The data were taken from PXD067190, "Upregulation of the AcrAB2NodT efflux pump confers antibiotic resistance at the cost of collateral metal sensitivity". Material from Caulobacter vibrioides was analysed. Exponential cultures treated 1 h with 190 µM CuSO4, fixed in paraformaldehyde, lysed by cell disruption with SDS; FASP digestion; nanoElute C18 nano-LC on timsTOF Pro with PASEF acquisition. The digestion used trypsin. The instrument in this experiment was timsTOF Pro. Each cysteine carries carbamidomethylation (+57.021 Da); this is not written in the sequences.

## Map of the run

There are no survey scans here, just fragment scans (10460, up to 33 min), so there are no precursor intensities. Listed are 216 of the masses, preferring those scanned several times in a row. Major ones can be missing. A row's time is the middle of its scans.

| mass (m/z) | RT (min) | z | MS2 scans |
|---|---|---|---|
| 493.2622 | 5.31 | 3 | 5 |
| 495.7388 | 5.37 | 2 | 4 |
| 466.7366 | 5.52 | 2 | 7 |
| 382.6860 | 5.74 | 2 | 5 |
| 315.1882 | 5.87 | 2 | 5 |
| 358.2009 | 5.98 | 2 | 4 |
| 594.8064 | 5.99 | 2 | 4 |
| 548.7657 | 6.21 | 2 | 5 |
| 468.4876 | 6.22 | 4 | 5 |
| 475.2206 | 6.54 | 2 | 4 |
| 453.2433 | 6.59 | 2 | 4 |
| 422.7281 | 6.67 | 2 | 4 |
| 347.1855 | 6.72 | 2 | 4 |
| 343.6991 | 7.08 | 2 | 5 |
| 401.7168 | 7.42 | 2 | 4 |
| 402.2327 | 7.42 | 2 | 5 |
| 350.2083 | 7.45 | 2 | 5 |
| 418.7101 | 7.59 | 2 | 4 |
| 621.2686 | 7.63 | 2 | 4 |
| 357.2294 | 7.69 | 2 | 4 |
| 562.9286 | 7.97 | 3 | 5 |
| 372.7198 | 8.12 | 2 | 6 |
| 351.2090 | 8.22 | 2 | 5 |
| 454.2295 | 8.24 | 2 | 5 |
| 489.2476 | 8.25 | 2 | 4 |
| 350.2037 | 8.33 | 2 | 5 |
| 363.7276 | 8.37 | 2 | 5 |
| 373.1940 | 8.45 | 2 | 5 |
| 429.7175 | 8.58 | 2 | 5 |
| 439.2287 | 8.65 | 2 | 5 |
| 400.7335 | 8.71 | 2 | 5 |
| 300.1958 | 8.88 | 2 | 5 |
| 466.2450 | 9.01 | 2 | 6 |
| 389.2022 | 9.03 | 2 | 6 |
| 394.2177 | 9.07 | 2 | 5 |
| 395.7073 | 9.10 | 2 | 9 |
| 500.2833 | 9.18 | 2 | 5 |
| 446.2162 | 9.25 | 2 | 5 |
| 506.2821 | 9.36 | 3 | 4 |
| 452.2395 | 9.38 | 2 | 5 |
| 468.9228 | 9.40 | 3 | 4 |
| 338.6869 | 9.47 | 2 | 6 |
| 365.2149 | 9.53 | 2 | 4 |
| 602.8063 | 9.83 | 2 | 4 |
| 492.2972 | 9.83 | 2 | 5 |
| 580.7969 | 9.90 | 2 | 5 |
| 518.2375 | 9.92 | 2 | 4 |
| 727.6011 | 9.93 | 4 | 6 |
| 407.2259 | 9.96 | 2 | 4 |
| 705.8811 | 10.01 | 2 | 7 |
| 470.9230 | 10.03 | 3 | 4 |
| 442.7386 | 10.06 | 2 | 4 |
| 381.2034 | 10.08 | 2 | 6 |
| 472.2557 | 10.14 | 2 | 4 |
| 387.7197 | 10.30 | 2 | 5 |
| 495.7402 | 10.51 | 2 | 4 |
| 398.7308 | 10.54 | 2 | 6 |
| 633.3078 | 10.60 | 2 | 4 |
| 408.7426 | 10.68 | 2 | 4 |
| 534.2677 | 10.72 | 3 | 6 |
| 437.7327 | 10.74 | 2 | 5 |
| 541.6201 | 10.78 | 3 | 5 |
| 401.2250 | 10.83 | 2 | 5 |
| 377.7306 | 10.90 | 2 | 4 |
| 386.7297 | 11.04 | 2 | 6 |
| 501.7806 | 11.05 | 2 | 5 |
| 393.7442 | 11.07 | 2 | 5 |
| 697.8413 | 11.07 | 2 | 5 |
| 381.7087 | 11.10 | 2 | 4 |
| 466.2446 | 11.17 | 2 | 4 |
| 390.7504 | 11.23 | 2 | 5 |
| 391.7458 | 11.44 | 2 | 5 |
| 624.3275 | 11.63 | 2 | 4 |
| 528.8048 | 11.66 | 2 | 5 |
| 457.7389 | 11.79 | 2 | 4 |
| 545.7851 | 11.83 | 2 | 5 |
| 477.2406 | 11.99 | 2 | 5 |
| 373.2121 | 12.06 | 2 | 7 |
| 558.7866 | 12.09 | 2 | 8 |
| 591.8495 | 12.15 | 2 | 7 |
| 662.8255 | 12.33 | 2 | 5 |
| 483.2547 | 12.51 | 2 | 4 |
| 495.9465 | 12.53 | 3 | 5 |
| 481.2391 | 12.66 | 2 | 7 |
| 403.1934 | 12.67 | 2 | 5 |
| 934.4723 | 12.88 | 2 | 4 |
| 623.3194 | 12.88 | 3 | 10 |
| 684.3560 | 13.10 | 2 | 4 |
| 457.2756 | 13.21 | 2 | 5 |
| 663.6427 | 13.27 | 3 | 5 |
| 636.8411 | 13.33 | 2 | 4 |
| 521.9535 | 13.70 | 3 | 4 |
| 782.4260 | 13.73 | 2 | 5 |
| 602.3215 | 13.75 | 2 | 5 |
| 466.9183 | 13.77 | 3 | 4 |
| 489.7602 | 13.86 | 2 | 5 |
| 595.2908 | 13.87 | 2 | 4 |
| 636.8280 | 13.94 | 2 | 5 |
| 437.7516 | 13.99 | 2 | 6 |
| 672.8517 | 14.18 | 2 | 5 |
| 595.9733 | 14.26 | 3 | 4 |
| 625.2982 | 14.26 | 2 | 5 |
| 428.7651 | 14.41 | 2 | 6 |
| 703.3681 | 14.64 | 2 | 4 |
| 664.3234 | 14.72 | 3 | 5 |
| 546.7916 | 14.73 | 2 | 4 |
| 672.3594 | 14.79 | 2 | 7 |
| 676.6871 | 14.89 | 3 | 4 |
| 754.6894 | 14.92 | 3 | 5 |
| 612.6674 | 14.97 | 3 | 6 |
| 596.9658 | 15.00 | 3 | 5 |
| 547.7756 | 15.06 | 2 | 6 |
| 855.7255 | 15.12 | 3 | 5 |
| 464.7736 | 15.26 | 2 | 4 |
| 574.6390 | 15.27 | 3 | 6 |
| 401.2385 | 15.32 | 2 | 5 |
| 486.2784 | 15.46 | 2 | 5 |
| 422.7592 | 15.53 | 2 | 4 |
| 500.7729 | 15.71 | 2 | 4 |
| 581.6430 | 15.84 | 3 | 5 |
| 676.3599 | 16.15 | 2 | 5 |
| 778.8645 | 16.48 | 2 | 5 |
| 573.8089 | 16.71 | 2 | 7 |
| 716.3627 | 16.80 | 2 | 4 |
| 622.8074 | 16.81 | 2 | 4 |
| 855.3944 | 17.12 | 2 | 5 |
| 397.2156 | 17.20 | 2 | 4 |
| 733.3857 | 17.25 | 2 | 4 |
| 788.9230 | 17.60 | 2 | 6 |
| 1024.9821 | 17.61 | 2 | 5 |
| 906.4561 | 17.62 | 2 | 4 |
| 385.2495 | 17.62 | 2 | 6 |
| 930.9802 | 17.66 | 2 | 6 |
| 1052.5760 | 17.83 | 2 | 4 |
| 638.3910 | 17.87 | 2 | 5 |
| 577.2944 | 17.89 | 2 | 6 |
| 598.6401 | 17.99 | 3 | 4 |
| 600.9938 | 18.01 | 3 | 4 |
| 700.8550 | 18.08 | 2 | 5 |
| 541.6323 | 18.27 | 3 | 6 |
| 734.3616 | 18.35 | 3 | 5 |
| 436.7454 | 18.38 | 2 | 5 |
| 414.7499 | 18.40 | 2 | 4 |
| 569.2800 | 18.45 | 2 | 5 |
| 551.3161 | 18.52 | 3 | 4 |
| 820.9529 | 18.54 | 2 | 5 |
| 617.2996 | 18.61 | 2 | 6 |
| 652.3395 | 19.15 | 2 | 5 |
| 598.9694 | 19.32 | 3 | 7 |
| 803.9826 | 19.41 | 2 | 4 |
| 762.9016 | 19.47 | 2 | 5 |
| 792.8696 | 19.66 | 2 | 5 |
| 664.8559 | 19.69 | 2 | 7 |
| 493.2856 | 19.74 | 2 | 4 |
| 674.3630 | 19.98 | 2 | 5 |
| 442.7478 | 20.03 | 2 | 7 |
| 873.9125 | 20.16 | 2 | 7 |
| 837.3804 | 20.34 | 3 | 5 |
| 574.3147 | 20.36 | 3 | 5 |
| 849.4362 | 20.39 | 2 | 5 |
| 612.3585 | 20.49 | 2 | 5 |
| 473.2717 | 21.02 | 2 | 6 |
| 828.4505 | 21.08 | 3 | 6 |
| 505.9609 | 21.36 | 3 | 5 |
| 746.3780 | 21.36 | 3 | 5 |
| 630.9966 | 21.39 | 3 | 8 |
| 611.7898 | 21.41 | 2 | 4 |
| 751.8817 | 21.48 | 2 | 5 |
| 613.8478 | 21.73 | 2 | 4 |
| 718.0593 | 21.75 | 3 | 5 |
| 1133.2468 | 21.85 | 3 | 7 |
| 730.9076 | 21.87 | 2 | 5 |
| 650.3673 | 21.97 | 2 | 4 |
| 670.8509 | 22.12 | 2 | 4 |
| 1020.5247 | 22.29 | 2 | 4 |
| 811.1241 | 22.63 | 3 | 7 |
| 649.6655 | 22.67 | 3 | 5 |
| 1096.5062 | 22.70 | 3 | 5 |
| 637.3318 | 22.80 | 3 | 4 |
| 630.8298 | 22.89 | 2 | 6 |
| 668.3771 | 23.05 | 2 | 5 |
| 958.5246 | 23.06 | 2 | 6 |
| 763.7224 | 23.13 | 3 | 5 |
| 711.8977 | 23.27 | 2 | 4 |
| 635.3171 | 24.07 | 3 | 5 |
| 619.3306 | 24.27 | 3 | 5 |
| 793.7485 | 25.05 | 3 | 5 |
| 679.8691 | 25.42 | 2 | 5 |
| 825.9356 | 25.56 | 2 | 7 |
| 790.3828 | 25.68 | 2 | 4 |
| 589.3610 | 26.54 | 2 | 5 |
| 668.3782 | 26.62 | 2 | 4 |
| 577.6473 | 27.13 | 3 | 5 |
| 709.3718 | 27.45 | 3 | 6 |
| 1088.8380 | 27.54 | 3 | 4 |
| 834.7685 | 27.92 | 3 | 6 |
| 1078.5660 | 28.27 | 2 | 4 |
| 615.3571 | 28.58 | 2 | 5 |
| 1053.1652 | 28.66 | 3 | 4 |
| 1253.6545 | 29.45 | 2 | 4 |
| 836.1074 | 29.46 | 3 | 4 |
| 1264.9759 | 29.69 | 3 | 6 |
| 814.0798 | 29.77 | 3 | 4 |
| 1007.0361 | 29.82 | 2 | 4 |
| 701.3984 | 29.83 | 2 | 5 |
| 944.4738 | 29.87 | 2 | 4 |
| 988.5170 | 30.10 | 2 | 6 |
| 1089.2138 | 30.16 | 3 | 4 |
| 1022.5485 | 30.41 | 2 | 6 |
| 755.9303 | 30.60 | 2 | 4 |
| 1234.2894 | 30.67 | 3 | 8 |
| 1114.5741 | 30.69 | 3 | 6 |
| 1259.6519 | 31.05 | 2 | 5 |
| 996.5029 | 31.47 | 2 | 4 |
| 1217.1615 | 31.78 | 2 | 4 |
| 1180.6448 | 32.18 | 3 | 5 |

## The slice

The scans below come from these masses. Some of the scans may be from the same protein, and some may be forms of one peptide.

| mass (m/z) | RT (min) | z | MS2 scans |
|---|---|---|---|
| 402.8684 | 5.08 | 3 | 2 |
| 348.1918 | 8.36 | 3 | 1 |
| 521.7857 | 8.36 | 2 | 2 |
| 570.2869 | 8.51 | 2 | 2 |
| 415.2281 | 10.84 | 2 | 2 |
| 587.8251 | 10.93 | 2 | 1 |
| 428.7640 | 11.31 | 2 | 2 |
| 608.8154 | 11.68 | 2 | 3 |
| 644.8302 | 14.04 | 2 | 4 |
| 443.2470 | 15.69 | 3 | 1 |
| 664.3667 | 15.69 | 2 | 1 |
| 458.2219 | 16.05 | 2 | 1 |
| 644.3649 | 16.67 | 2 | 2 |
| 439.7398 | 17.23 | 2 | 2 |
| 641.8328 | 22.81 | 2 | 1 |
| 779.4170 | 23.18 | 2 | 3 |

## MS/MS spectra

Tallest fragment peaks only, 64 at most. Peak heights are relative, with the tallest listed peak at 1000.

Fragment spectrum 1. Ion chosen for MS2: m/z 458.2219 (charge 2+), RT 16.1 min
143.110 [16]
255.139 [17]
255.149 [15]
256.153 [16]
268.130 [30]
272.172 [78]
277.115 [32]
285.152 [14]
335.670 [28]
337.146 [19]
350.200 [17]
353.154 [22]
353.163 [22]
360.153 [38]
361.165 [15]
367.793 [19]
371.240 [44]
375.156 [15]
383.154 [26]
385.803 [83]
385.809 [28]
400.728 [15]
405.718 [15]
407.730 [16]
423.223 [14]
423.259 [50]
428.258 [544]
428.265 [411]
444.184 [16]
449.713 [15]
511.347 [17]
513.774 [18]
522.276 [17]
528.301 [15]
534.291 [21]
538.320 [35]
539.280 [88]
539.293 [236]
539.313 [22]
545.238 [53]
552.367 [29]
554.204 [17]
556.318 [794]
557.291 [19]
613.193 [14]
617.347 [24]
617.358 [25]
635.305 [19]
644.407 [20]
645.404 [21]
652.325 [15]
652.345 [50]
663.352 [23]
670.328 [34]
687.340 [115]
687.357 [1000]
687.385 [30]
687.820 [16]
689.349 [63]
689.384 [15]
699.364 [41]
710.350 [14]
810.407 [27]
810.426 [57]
Assignment: ESFELYK [80%]; alternatively something unlisted [20%]
Source protein: Heme A synthase (ctaA, Q9A8H9), if the peptide is right
Assigned peaks:
- y3, 423.259
- precursor-NH3^2, 449.713
- y4-H2O, 534.291
- y5, 699.364
Another precursor seems to contribute: DLMQGVPR (2+), giving y2 272.172, y3 371.240, y4 428.265, b5 545.238, y5 556.318, y6 687.357

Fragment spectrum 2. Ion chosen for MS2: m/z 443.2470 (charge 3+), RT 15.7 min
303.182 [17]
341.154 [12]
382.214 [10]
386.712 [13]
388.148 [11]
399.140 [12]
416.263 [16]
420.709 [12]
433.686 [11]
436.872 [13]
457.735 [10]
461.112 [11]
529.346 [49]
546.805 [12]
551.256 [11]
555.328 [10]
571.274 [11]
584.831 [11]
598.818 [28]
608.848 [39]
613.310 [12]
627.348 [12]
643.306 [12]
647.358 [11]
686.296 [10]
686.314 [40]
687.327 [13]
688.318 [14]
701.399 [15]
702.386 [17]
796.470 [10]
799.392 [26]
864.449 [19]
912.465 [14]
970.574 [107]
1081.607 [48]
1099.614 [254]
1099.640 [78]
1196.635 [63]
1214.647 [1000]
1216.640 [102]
Assignment: IDEIRGDILQR [99%]
Source protein: Large ribosomal subunit protein uL4 (rplD, Q9A8V2)
Assigned peaks:
- y2, 303.182
- y3, 416.263
- y4, 529.346
- y10-H2O^2, 598.818
- b5, 627.348
- y6, 701.399
- b7, 799.392
- b8, 912.465
- y8, 970.574
- y9-H2O, 1081.607
- y9, 1099.614
- y10-H2O, 1196.635
- y10, 1214.647

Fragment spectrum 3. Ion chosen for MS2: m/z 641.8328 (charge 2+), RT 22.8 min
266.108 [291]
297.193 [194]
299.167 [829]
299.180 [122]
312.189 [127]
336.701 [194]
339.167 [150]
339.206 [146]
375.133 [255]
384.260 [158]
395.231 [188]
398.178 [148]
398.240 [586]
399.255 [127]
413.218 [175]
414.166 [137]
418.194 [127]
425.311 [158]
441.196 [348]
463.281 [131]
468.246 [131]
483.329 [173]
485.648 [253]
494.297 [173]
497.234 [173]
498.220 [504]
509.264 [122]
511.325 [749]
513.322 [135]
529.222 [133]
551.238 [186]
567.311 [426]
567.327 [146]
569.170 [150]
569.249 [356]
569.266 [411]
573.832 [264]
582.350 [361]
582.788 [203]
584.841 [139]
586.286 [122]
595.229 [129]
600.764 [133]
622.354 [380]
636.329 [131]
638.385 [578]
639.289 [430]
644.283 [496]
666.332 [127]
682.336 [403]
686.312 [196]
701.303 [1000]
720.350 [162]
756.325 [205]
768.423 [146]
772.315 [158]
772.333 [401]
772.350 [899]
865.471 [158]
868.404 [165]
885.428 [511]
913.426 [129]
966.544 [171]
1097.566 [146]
Assignment: NALVIAGPEVDAN [99%]
Source protein: Large ribosomal subunit protein uL4 (rplD, Q9A8V2)
Assigned peaks:
- b3, 299.167
- b4, 398.240
- y4, 418.194
- internal PEVD, 441.196
- a5, 483.329
- b5-NH3, 494.297
- b5, 511.325
- y5-H2O, 529.222
- b6, 582.350
- b7-NH3, 622.354
- y6, 644.283
- y7, 701.303
- y8, 772.350
- b9, 865.471
- y9-NH3, 868.404
- y9, 885.428
- y11, 1097.566

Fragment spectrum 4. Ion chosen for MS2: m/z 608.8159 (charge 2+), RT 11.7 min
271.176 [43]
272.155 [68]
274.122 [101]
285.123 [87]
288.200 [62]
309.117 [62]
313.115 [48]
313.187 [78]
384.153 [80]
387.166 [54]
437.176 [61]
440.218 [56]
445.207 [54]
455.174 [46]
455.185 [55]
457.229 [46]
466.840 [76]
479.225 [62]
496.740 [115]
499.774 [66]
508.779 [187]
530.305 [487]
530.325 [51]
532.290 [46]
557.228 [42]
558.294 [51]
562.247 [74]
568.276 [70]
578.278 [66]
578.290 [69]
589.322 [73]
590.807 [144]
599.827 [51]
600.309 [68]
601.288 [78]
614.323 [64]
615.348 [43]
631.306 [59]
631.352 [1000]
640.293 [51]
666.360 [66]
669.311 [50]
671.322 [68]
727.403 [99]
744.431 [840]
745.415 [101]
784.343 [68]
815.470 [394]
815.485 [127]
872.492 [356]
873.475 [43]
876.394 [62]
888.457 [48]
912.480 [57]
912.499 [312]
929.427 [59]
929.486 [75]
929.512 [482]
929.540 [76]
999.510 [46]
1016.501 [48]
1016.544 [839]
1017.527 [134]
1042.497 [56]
Assignment: AESGGAITNQLR [99%]
Source protein: Valine--tRNA ligase (valS, Q9A8N3)
Assigned peaks:
- y2-NH3, 271.176
- y2, 288.200
- b5-H2O, 384.153
- b6-H2O, 455.185
- y10-H2O^2, 499.774
- y10^2, 508.779
- y4, 530.305
- b7-H2O, 568.276
- precursor-NH3^2, 600.309
- y5-NH3, 614.323
- y5, 631.352
- b8-H2O, 669.311
- y6-NH3, 727.403
- y6, 744.431
- b9-NH3, 784.343
- y7, 815.470
- y8, 872.492
- y9-NH3, 912.499
- b10, 929.427
- y9, 929.512
- y10-NH3, 999.510
- y10, 1016.544
- b11, 1042.497

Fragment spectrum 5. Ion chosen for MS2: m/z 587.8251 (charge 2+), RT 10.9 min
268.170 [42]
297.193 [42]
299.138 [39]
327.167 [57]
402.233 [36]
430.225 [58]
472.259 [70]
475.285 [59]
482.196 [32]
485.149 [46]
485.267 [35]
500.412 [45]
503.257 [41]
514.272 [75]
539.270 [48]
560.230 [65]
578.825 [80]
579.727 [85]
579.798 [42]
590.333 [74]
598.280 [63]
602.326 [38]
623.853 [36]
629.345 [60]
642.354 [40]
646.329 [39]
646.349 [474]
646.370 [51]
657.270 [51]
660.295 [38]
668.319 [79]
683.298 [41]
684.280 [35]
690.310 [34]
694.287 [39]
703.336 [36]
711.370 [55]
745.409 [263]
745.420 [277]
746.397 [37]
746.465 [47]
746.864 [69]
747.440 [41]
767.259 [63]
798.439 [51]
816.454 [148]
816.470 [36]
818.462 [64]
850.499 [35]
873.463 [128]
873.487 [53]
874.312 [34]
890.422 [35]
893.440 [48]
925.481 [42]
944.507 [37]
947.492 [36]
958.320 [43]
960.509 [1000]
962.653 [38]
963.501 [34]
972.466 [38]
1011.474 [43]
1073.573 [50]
Assignment: TLSGAVGNQSIK [99%]
Source protein: Porin (CA606_01640, A0A290MH54)
Assigned peaks:
- a5, 402.233
- b5, 430.225
- y4, 475.285
- y6, 646.349
- y7, 745.420
- y8-H2O, 798.439
- y8, 816.454
- y10, 960.509

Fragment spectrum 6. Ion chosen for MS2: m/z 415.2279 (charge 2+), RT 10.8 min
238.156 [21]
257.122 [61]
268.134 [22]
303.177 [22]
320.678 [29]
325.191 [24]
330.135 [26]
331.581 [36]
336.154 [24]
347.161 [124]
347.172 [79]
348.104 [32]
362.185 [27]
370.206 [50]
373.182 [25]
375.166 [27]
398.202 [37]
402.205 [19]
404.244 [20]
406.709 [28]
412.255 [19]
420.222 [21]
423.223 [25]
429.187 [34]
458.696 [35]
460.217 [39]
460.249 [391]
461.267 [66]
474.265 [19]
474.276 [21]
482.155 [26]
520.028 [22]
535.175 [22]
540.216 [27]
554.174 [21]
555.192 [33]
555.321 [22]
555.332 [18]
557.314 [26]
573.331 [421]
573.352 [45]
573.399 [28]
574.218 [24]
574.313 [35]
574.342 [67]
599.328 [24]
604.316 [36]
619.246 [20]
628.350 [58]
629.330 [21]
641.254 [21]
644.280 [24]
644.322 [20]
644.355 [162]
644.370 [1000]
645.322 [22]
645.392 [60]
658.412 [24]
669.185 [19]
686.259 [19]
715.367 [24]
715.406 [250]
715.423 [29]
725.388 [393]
Assignment: NAAIDAVR [95%]
Source protein: RNA polymerase sigma factor (B7Z12_13075, A0A258D1Z8)
Assigned peaks:
- b3, 257.122
- b4, 370.206
- precursor-NH3^2, 406.709
- y4, 460.249
- y5-H2O, 555.321
- y5, 573.331
- y6, 644.370
- y7, 715.406

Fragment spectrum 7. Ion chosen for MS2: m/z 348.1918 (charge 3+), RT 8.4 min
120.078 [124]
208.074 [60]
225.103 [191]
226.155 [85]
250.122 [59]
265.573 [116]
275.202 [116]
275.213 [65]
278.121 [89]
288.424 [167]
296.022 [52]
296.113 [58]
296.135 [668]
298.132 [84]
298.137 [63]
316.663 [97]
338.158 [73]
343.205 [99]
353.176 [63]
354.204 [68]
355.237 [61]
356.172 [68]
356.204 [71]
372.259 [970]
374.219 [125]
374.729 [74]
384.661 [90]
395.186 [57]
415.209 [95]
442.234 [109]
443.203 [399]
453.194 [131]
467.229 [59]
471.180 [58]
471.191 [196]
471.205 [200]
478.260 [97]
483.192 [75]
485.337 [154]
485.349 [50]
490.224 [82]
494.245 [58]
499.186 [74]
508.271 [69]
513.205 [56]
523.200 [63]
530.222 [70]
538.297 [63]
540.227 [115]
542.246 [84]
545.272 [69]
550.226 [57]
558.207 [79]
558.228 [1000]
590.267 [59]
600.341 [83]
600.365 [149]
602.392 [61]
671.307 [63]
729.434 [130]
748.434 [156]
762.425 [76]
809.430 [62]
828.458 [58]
Assignment: SHAFDLPKK [99%]
Source protein: Large ribosomal subunit protein uL4 (rplD, Q9A8V2)
Assigned peaks:
- imm(F), 120.078
- b2, 225.103
- internal PK, 226.155
- y2, 275.213
- b3-H2O, 278.121
- b3, 296.135
- y3-NH3, 355.237
- internal HAF, 356.172
- y3, 372.259
- y6^2, 374.219
- a4, 415.209
- b4, 443.203
- y4, 485.349
- b5-H2O, 540.227
- b5, 558.228
- y5, 600.365
- b6, 671.307
- y6-H2O, 729.434

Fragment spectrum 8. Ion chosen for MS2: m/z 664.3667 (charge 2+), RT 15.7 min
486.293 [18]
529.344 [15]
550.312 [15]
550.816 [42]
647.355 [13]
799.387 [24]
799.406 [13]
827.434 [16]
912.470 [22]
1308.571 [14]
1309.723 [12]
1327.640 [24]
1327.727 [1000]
The same neutral mass as scan 2, at another charge and at about the same time. Shared peaks include scan 2's b7, b8 and y4.
Assignment: IDEIRGDILQR [80%]; alternatively something unlisted [20%]
Source protein: Large ribosomal subunit protein uL4 (rplD, Q9A8V2), if the peptide is right
Assigned peaks:
- y4, 529.344
- y9^2, 550.312
- b7, 799.387
- b8, 912.470
- precursor, 1327.727

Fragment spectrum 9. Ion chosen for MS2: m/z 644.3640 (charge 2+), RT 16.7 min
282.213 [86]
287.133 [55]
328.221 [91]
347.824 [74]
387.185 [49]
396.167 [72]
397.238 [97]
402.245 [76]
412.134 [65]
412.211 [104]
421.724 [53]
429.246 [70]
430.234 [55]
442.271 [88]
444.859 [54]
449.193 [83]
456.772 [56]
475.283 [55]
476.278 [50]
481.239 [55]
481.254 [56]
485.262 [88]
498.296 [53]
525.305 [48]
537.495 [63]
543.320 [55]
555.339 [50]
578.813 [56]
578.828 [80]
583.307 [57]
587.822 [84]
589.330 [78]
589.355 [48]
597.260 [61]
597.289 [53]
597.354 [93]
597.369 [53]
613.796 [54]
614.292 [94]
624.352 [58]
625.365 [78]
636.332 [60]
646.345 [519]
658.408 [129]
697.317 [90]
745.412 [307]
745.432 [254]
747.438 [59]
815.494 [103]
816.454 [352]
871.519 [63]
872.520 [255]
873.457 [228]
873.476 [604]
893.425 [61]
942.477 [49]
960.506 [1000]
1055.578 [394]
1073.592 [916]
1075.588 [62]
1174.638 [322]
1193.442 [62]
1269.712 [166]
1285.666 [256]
Relative to scan 5, the neutral mass is about 113.08 Da heavier. The peaks in common include that scan's y4, y6, y7, y8 and y10.
Assignment: LTLSGAVGNQSIK [99%]
Source protein: Porin (CA606_01640, A0A290MH54)
Assigned peaks:
- b3, 328.221
- b4-H2O, 397.238
- y4, 475.283
- b6-H2O, 525.305
- b6, 543.320
- y12-H2O^2, 578.813
- y12^2, 587.822
- y5, 589.330
- y6, 646.345
- y7, 745.412
- y8, 816.454
- y9, 873.476
- y10, 960.506
- y11-H2O, 1055.578
- y11, 1073.592
- y12, 1174.638

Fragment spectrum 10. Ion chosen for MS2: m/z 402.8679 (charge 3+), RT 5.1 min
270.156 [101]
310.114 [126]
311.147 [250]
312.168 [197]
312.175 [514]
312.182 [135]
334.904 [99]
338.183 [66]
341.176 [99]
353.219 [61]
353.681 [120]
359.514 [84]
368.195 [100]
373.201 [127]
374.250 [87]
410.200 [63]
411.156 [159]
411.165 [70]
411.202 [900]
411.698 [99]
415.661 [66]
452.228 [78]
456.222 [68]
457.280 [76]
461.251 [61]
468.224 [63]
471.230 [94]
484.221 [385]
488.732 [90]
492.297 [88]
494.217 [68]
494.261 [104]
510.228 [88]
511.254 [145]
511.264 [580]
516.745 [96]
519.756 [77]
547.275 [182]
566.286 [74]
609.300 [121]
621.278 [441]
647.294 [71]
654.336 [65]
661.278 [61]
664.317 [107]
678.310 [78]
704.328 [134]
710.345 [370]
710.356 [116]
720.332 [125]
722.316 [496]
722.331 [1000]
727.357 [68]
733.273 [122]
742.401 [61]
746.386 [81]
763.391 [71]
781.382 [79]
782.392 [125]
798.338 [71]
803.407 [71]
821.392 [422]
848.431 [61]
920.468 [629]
Assignment: GGATVVTHGDHR [99%]
Source protein: 3-phosphoshikimate 1-carboxyvinyltransferase (aroA, Q9A2H2)
Assigned peaks:
- internal HGD, 310.114
- y5^2, 311.147
- y2, 312.175
- internal VTH, 338.183
- y9^3, 341.176
- b5-H2O, 368.195
- y7^2, 411.202
- y8-NH3^2, 452.228
- y4, 484.221
- y9^2, 511.264
- b11^2, 516.745
- y11-H2O^2, 566.286
- y5, 621.278
- y6-H2O, 704.328
- y6, 722.331
- y7, 821.392
- y8, 920.468

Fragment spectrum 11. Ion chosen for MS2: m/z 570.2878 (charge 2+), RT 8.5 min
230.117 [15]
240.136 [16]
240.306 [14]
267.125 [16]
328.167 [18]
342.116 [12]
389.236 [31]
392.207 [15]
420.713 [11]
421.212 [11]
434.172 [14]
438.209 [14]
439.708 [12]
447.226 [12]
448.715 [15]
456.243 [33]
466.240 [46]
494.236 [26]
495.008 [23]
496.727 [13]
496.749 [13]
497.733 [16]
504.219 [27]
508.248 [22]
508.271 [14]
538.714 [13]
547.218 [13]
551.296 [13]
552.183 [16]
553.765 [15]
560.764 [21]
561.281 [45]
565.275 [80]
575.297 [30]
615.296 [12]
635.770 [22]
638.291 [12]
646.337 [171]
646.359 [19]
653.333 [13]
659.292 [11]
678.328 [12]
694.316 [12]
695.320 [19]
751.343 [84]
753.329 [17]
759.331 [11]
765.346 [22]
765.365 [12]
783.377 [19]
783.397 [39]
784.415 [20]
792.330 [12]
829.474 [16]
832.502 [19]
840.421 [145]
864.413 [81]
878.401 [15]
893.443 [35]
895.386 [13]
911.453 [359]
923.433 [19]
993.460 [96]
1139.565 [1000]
Assignment: DIAGHAGEIEK [99%]
Source protein: Valine--tRNA ligase (valS, Q9A8N3)
Assigned peaks:
- y3, 389.236
- y7^2, 392.207
- y8^2, 420.713
- y8^2 M+1, 421.212
- y9-H2O^2, 447.226
- a5, 466.240
- b5, 494.236
- precursor-H2O^2, 561.281
- b6, 565.275
- y5, 575.297
- y6, 646.337
- b8, 751.343
- y7, 783.397
- y8, 840.421
- b9, 864.413
- y9-H2O, 893.443
- y9, 911.453
- b10, 993.460
- precursor, 1139.565

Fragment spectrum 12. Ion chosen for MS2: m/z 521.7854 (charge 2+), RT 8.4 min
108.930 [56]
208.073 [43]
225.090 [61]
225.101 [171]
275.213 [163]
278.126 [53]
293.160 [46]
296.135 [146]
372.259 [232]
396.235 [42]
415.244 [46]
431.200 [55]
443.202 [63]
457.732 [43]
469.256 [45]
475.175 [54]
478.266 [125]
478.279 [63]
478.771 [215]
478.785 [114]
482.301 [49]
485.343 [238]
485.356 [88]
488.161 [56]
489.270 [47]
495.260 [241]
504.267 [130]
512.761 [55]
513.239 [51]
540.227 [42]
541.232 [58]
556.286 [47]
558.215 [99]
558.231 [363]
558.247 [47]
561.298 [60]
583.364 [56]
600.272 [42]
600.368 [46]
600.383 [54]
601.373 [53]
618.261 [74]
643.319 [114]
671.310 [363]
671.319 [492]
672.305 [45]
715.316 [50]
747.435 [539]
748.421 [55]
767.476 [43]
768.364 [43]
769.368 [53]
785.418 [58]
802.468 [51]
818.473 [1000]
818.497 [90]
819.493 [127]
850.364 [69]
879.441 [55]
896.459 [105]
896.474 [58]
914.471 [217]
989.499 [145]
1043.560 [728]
Same neutral mass as scan 7, in a different charge state and at about the same time. Recurring here: that scan's b3, b4, b5, b6, y3, y4 and y5.
Assignment: SHAFDLPKK [99%]
Source protein: Large ribosomal subunit protein uL4 (rplD, Q9A8V2)
Assigned peaks:
- b3-H2O, 278.126
- b3, 296.135
- y3, 372.259
- b4, 443.202
- y8^2, 478.266
- y4, 485.343
- b5, 558.231
- y5, 600.368
- a6, 643.319
- b6, 671.319
- y6, 747.435
- b7, 768.364
- y7, 818.473
- b8-NH3, 879.441
- b8, 896.459

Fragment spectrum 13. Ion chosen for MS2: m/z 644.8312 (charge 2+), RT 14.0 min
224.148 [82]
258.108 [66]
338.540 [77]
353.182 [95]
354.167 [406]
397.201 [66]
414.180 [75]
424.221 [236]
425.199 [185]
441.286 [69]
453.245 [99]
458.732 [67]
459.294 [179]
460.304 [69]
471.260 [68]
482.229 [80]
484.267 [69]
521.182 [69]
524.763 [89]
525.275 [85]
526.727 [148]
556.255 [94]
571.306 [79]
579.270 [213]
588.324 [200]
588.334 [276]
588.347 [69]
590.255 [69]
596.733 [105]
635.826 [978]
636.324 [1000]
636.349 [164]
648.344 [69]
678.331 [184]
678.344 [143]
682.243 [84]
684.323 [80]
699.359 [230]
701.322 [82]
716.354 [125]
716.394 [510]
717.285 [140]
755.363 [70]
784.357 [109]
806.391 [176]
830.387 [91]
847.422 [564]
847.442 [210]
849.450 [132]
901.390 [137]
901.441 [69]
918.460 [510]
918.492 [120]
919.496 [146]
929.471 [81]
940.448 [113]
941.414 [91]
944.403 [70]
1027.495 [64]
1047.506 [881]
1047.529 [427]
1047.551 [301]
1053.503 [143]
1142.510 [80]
Assignment: QLEAMQEQIAK [99%]
Source protein: Polyhydroxyalkanoate synthesis repressor PhaR (CC_0509, Q9AAT5)
Assigned peaks:
- internal QE, 258.108
- b3-H2O, 353.182
- b3-NH3, 354.167
- y7^2, 424.221
- b4-NH3, 425.199
- y4, 459.294
- y5-NH3, 571.306
- y5, 588.334
- precursor-H2O^2, 635.826
- precursor-NH3^2, 636.324
- y6-NH3, 699.359
- b6, 701.322
- y6, 716.394
- b7, 830.387
- y7, 847.442
- y8-NH3, 901.441
- y8, 918.460
- b8-NH3, 941.414
- y9, 1047.506
- b9-H2O, 1053.503

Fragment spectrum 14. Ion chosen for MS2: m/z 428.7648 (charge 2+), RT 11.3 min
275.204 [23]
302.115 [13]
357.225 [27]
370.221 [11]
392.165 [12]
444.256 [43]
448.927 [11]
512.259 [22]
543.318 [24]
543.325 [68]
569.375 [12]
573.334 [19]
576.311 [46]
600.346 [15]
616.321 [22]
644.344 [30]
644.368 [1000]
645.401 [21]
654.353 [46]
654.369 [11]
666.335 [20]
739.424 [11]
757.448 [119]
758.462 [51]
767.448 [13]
Assignment: VITVRPTA [99%]
Source protein: Electron transfer flavoprotein subunit alpha (CC_0726, Q9AA80)
Assigned peaks:
- internal TVR, 357.225
- y7-H2O^2, 370.221
- y4, 444.256
- y5, 543.325
- b5, 569.375
- y6, 644.368
- y7, 757.448

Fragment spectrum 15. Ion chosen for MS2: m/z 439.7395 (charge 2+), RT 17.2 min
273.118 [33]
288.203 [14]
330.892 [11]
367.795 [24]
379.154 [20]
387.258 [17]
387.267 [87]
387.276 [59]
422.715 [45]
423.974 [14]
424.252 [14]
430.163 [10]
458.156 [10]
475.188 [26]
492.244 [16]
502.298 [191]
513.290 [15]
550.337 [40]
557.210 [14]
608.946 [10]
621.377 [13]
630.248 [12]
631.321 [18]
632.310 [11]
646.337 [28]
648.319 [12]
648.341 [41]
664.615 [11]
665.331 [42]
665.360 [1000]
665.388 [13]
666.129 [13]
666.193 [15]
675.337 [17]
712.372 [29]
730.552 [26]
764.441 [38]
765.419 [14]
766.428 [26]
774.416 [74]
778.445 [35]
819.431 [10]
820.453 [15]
Assignment: NVYDVLR [99%]
Source protein: Large ribosomal subunit protein uL4 (rplD, Q9A8V2)
Assigned peaks:
- y2, 288.203
- y3, 387.276
- b4-NH3, 475.188
- y4, 502.298
- y5-NH3, 648.341
- y5, 665.360
- y6, 764.441

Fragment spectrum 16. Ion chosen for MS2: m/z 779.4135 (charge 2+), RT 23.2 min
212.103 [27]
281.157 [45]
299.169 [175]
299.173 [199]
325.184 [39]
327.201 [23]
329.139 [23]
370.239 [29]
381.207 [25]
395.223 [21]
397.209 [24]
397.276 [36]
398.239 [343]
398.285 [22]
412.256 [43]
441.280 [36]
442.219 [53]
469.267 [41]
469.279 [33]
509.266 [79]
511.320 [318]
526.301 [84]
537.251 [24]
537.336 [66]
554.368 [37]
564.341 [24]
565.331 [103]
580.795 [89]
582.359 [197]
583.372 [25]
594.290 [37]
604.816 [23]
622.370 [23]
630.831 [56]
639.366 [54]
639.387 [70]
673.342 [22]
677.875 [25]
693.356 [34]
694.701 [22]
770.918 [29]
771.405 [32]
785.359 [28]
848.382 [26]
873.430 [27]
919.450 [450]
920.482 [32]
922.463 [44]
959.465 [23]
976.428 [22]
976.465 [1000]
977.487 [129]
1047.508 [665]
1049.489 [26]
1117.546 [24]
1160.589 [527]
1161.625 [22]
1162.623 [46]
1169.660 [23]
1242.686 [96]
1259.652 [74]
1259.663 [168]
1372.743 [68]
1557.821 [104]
Relative to scan 3, the neutral mass is about 275.16 Da heavier. Shared peaks include that scan's b3, b4, b5 and b6. Moved by the same mass: scan 3's y4 to 693.356 (y6 here), y6 to 919.450 (y8 here), y7 to 976.465 (y9 here), y8 to 1047.508 (y10 here), y9 to 1160.589 (y11 here).
Assignment: NALVIAGPEVDANFK [99%]
Source protein: Large ribosomal subunit protein uL4 (rplD, Q9A8V2)
Assigned peaks:
- b3-H2O, 281.157
- b3, 299.173
- b4-NH3, 381.207
- b4, 398.239
- b5, 511.320
- a6, 554.368
- b6-H2O, 564.341
- b6-NH3, 565.331
- y11^2, 580.795
- b6, 582.359
- y5, 594.290
- b7, 639.387
- y13-H2O^2, 677.875
- y6, 693.356
- y8, 919.450
- y9, 976.465
- y10, 1047.508
- y11, 1160.589
- y12, 1259.663
- y13, 1372.743
- precursor, 1557.821

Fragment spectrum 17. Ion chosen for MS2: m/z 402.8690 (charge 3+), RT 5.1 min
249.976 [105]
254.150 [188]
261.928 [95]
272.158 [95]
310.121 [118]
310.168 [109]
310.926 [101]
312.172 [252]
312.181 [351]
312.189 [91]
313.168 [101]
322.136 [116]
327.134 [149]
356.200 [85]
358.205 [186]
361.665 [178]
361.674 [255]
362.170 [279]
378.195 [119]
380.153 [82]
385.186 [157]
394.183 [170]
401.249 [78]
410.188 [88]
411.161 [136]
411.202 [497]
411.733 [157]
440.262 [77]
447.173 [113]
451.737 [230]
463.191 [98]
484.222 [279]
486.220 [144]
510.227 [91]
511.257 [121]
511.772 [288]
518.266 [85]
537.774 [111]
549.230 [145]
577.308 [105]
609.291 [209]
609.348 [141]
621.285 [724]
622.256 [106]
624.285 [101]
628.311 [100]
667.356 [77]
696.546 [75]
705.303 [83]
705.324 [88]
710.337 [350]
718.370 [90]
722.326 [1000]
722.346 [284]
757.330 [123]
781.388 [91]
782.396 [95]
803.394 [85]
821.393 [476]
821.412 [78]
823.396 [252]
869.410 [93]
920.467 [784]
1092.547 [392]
Same precursor as scan 10 and at about the same time. The peaks in common include that scan's y2, y4, y5, y6, y7, y7^2, y8 and y9^2.
Assignment: GGATVVTHGDHR [99%]
Source protein: 3-phosphoshikimate 1-carboxyvinyltransferase (aroA, Q9A2H2)
Assigned peaks:
- internal ATV-H2O, 254.150
- internal ATV, 272.158
- y2, 312.181
- y6^2, 361.674
- internal THGD, 411.161
- y7^2, 411.202
- internal HGDH, 447.173
- y8-H2O^2, 451.737
- y4, 484.222
- y9^2, 511.257
- y10-H2O^2, 537.774
- y5, 621.285
- y6-NH3, 705.303
- y6, 722.326
- y7-H2O, 803.394
- y7, 821.393
- y8, 920.467
- y10, 1092.547

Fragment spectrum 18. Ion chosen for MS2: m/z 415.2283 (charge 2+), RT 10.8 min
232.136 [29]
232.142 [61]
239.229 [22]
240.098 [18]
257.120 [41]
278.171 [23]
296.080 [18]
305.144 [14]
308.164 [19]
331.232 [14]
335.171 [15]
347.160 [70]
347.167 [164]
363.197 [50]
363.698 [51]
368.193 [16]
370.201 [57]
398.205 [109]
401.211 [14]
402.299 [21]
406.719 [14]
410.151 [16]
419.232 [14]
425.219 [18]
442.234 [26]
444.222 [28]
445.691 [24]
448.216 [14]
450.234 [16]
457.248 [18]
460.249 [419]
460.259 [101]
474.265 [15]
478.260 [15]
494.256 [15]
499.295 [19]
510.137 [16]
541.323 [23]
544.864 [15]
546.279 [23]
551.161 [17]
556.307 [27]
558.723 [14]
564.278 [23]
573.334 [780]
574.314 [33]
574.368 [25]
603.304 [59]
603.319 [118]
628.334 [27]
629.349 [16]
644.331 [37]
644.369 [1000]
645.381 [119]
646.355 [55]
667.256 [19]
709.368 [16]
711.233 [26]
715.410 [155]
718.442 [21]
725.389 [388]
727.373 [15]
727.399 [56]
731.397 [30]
Same precursor as scan 6 and at about the same time. The peaks in common include that scan's b3, b4, y4, y5, y6 and y7.
Assignment: NAAIDAVR [95%]
Source protein: RNA polymerase sigma factor (B7Z12_13075, A0A258D1Z8)
Assigned peaks:
- b3-NH3, 240.098
- b3, 257.120
- y5-H2O^2, 278.171
- b4, 370.201
- precursor-NH3^2, 406.719
- y4-H2O, 442.234
- y4, 460.249
- y5-NH3, 556.307
- y5, 573.334
- y6, 644.369
- y7, 715.410

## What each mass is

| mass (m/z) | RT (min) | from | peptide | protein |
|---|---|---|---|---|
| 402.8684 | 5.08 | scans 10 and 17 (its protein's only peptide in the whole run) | GGATVVTHGDHR | aroA (rests on one peptide) |
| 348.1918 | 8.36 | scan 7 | SHAFDLPKK | rplD |
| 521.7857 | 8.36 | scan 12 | SHAFDLPKK | rplD |
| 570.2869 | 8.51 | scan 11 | DIAGHAGEIEK | valS |
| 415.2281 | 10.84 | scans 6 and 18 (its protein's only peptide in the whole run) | NAAIDAVR | RNA polymerase sigma factor (A0A258D1Z8) (rests on one peptide) |
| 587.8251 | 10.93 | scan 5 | TLSGAVGNQSIK | Porin (A0A290MH54) |
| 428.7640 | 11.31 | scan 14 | VITVRPTA | Electron transfer flavoprotein subunit alpha (Q9AA80) |
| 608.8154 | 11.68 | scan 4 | AESGGAITNQLR | valS |
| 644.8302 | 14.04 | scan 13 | QLEAMQEQIAK | Polyhydroxyalkanoate synthesis repressor PhaR (Q9AAT5) |
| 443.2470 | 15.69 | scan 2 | IDEIRGDILQR | rplD |
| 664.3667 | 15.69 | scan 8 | IDEIRGDILQR (uncertain) | rplD, if the peptide is right |
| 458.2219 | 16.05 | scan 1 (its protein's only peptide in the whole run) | ESFELYK (uncertain) | ctaA, if the peptide is right (rests on one peptide) |
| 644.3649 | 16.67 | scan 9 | LTLSGAVGNQSIK | Porin (A0A290MH54) |
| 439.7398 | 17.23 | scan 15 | NVYDVLR | rplD |
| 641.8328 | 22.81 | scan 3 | NALVIAGPEVDAN | rplD |
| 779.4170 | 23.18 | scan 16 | NALVIAGPEVDANFK | rplD |

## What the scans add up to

- Scans 2, 3, 7, 12, 15 and 16: 5 peptides of Large ribosomal subunit protein uL4 (rplD, Q9A8V2). These scans cover residues 25-35, 96-104, 150-164 and 182-188 of its 212 residues. Scan 8 may belong here too.
- Scans 4 and 11: 2 peptides of Valine--tRNA ligase (valS, Q9A8N3). These scans cover residues 120-131 and 849-859 of its 906 residues.
- Scans 5 and 9: 2 peptides of Porin (CA606_01640, A0A290MH54). These scans cover residues 168-180 of its 230 residues.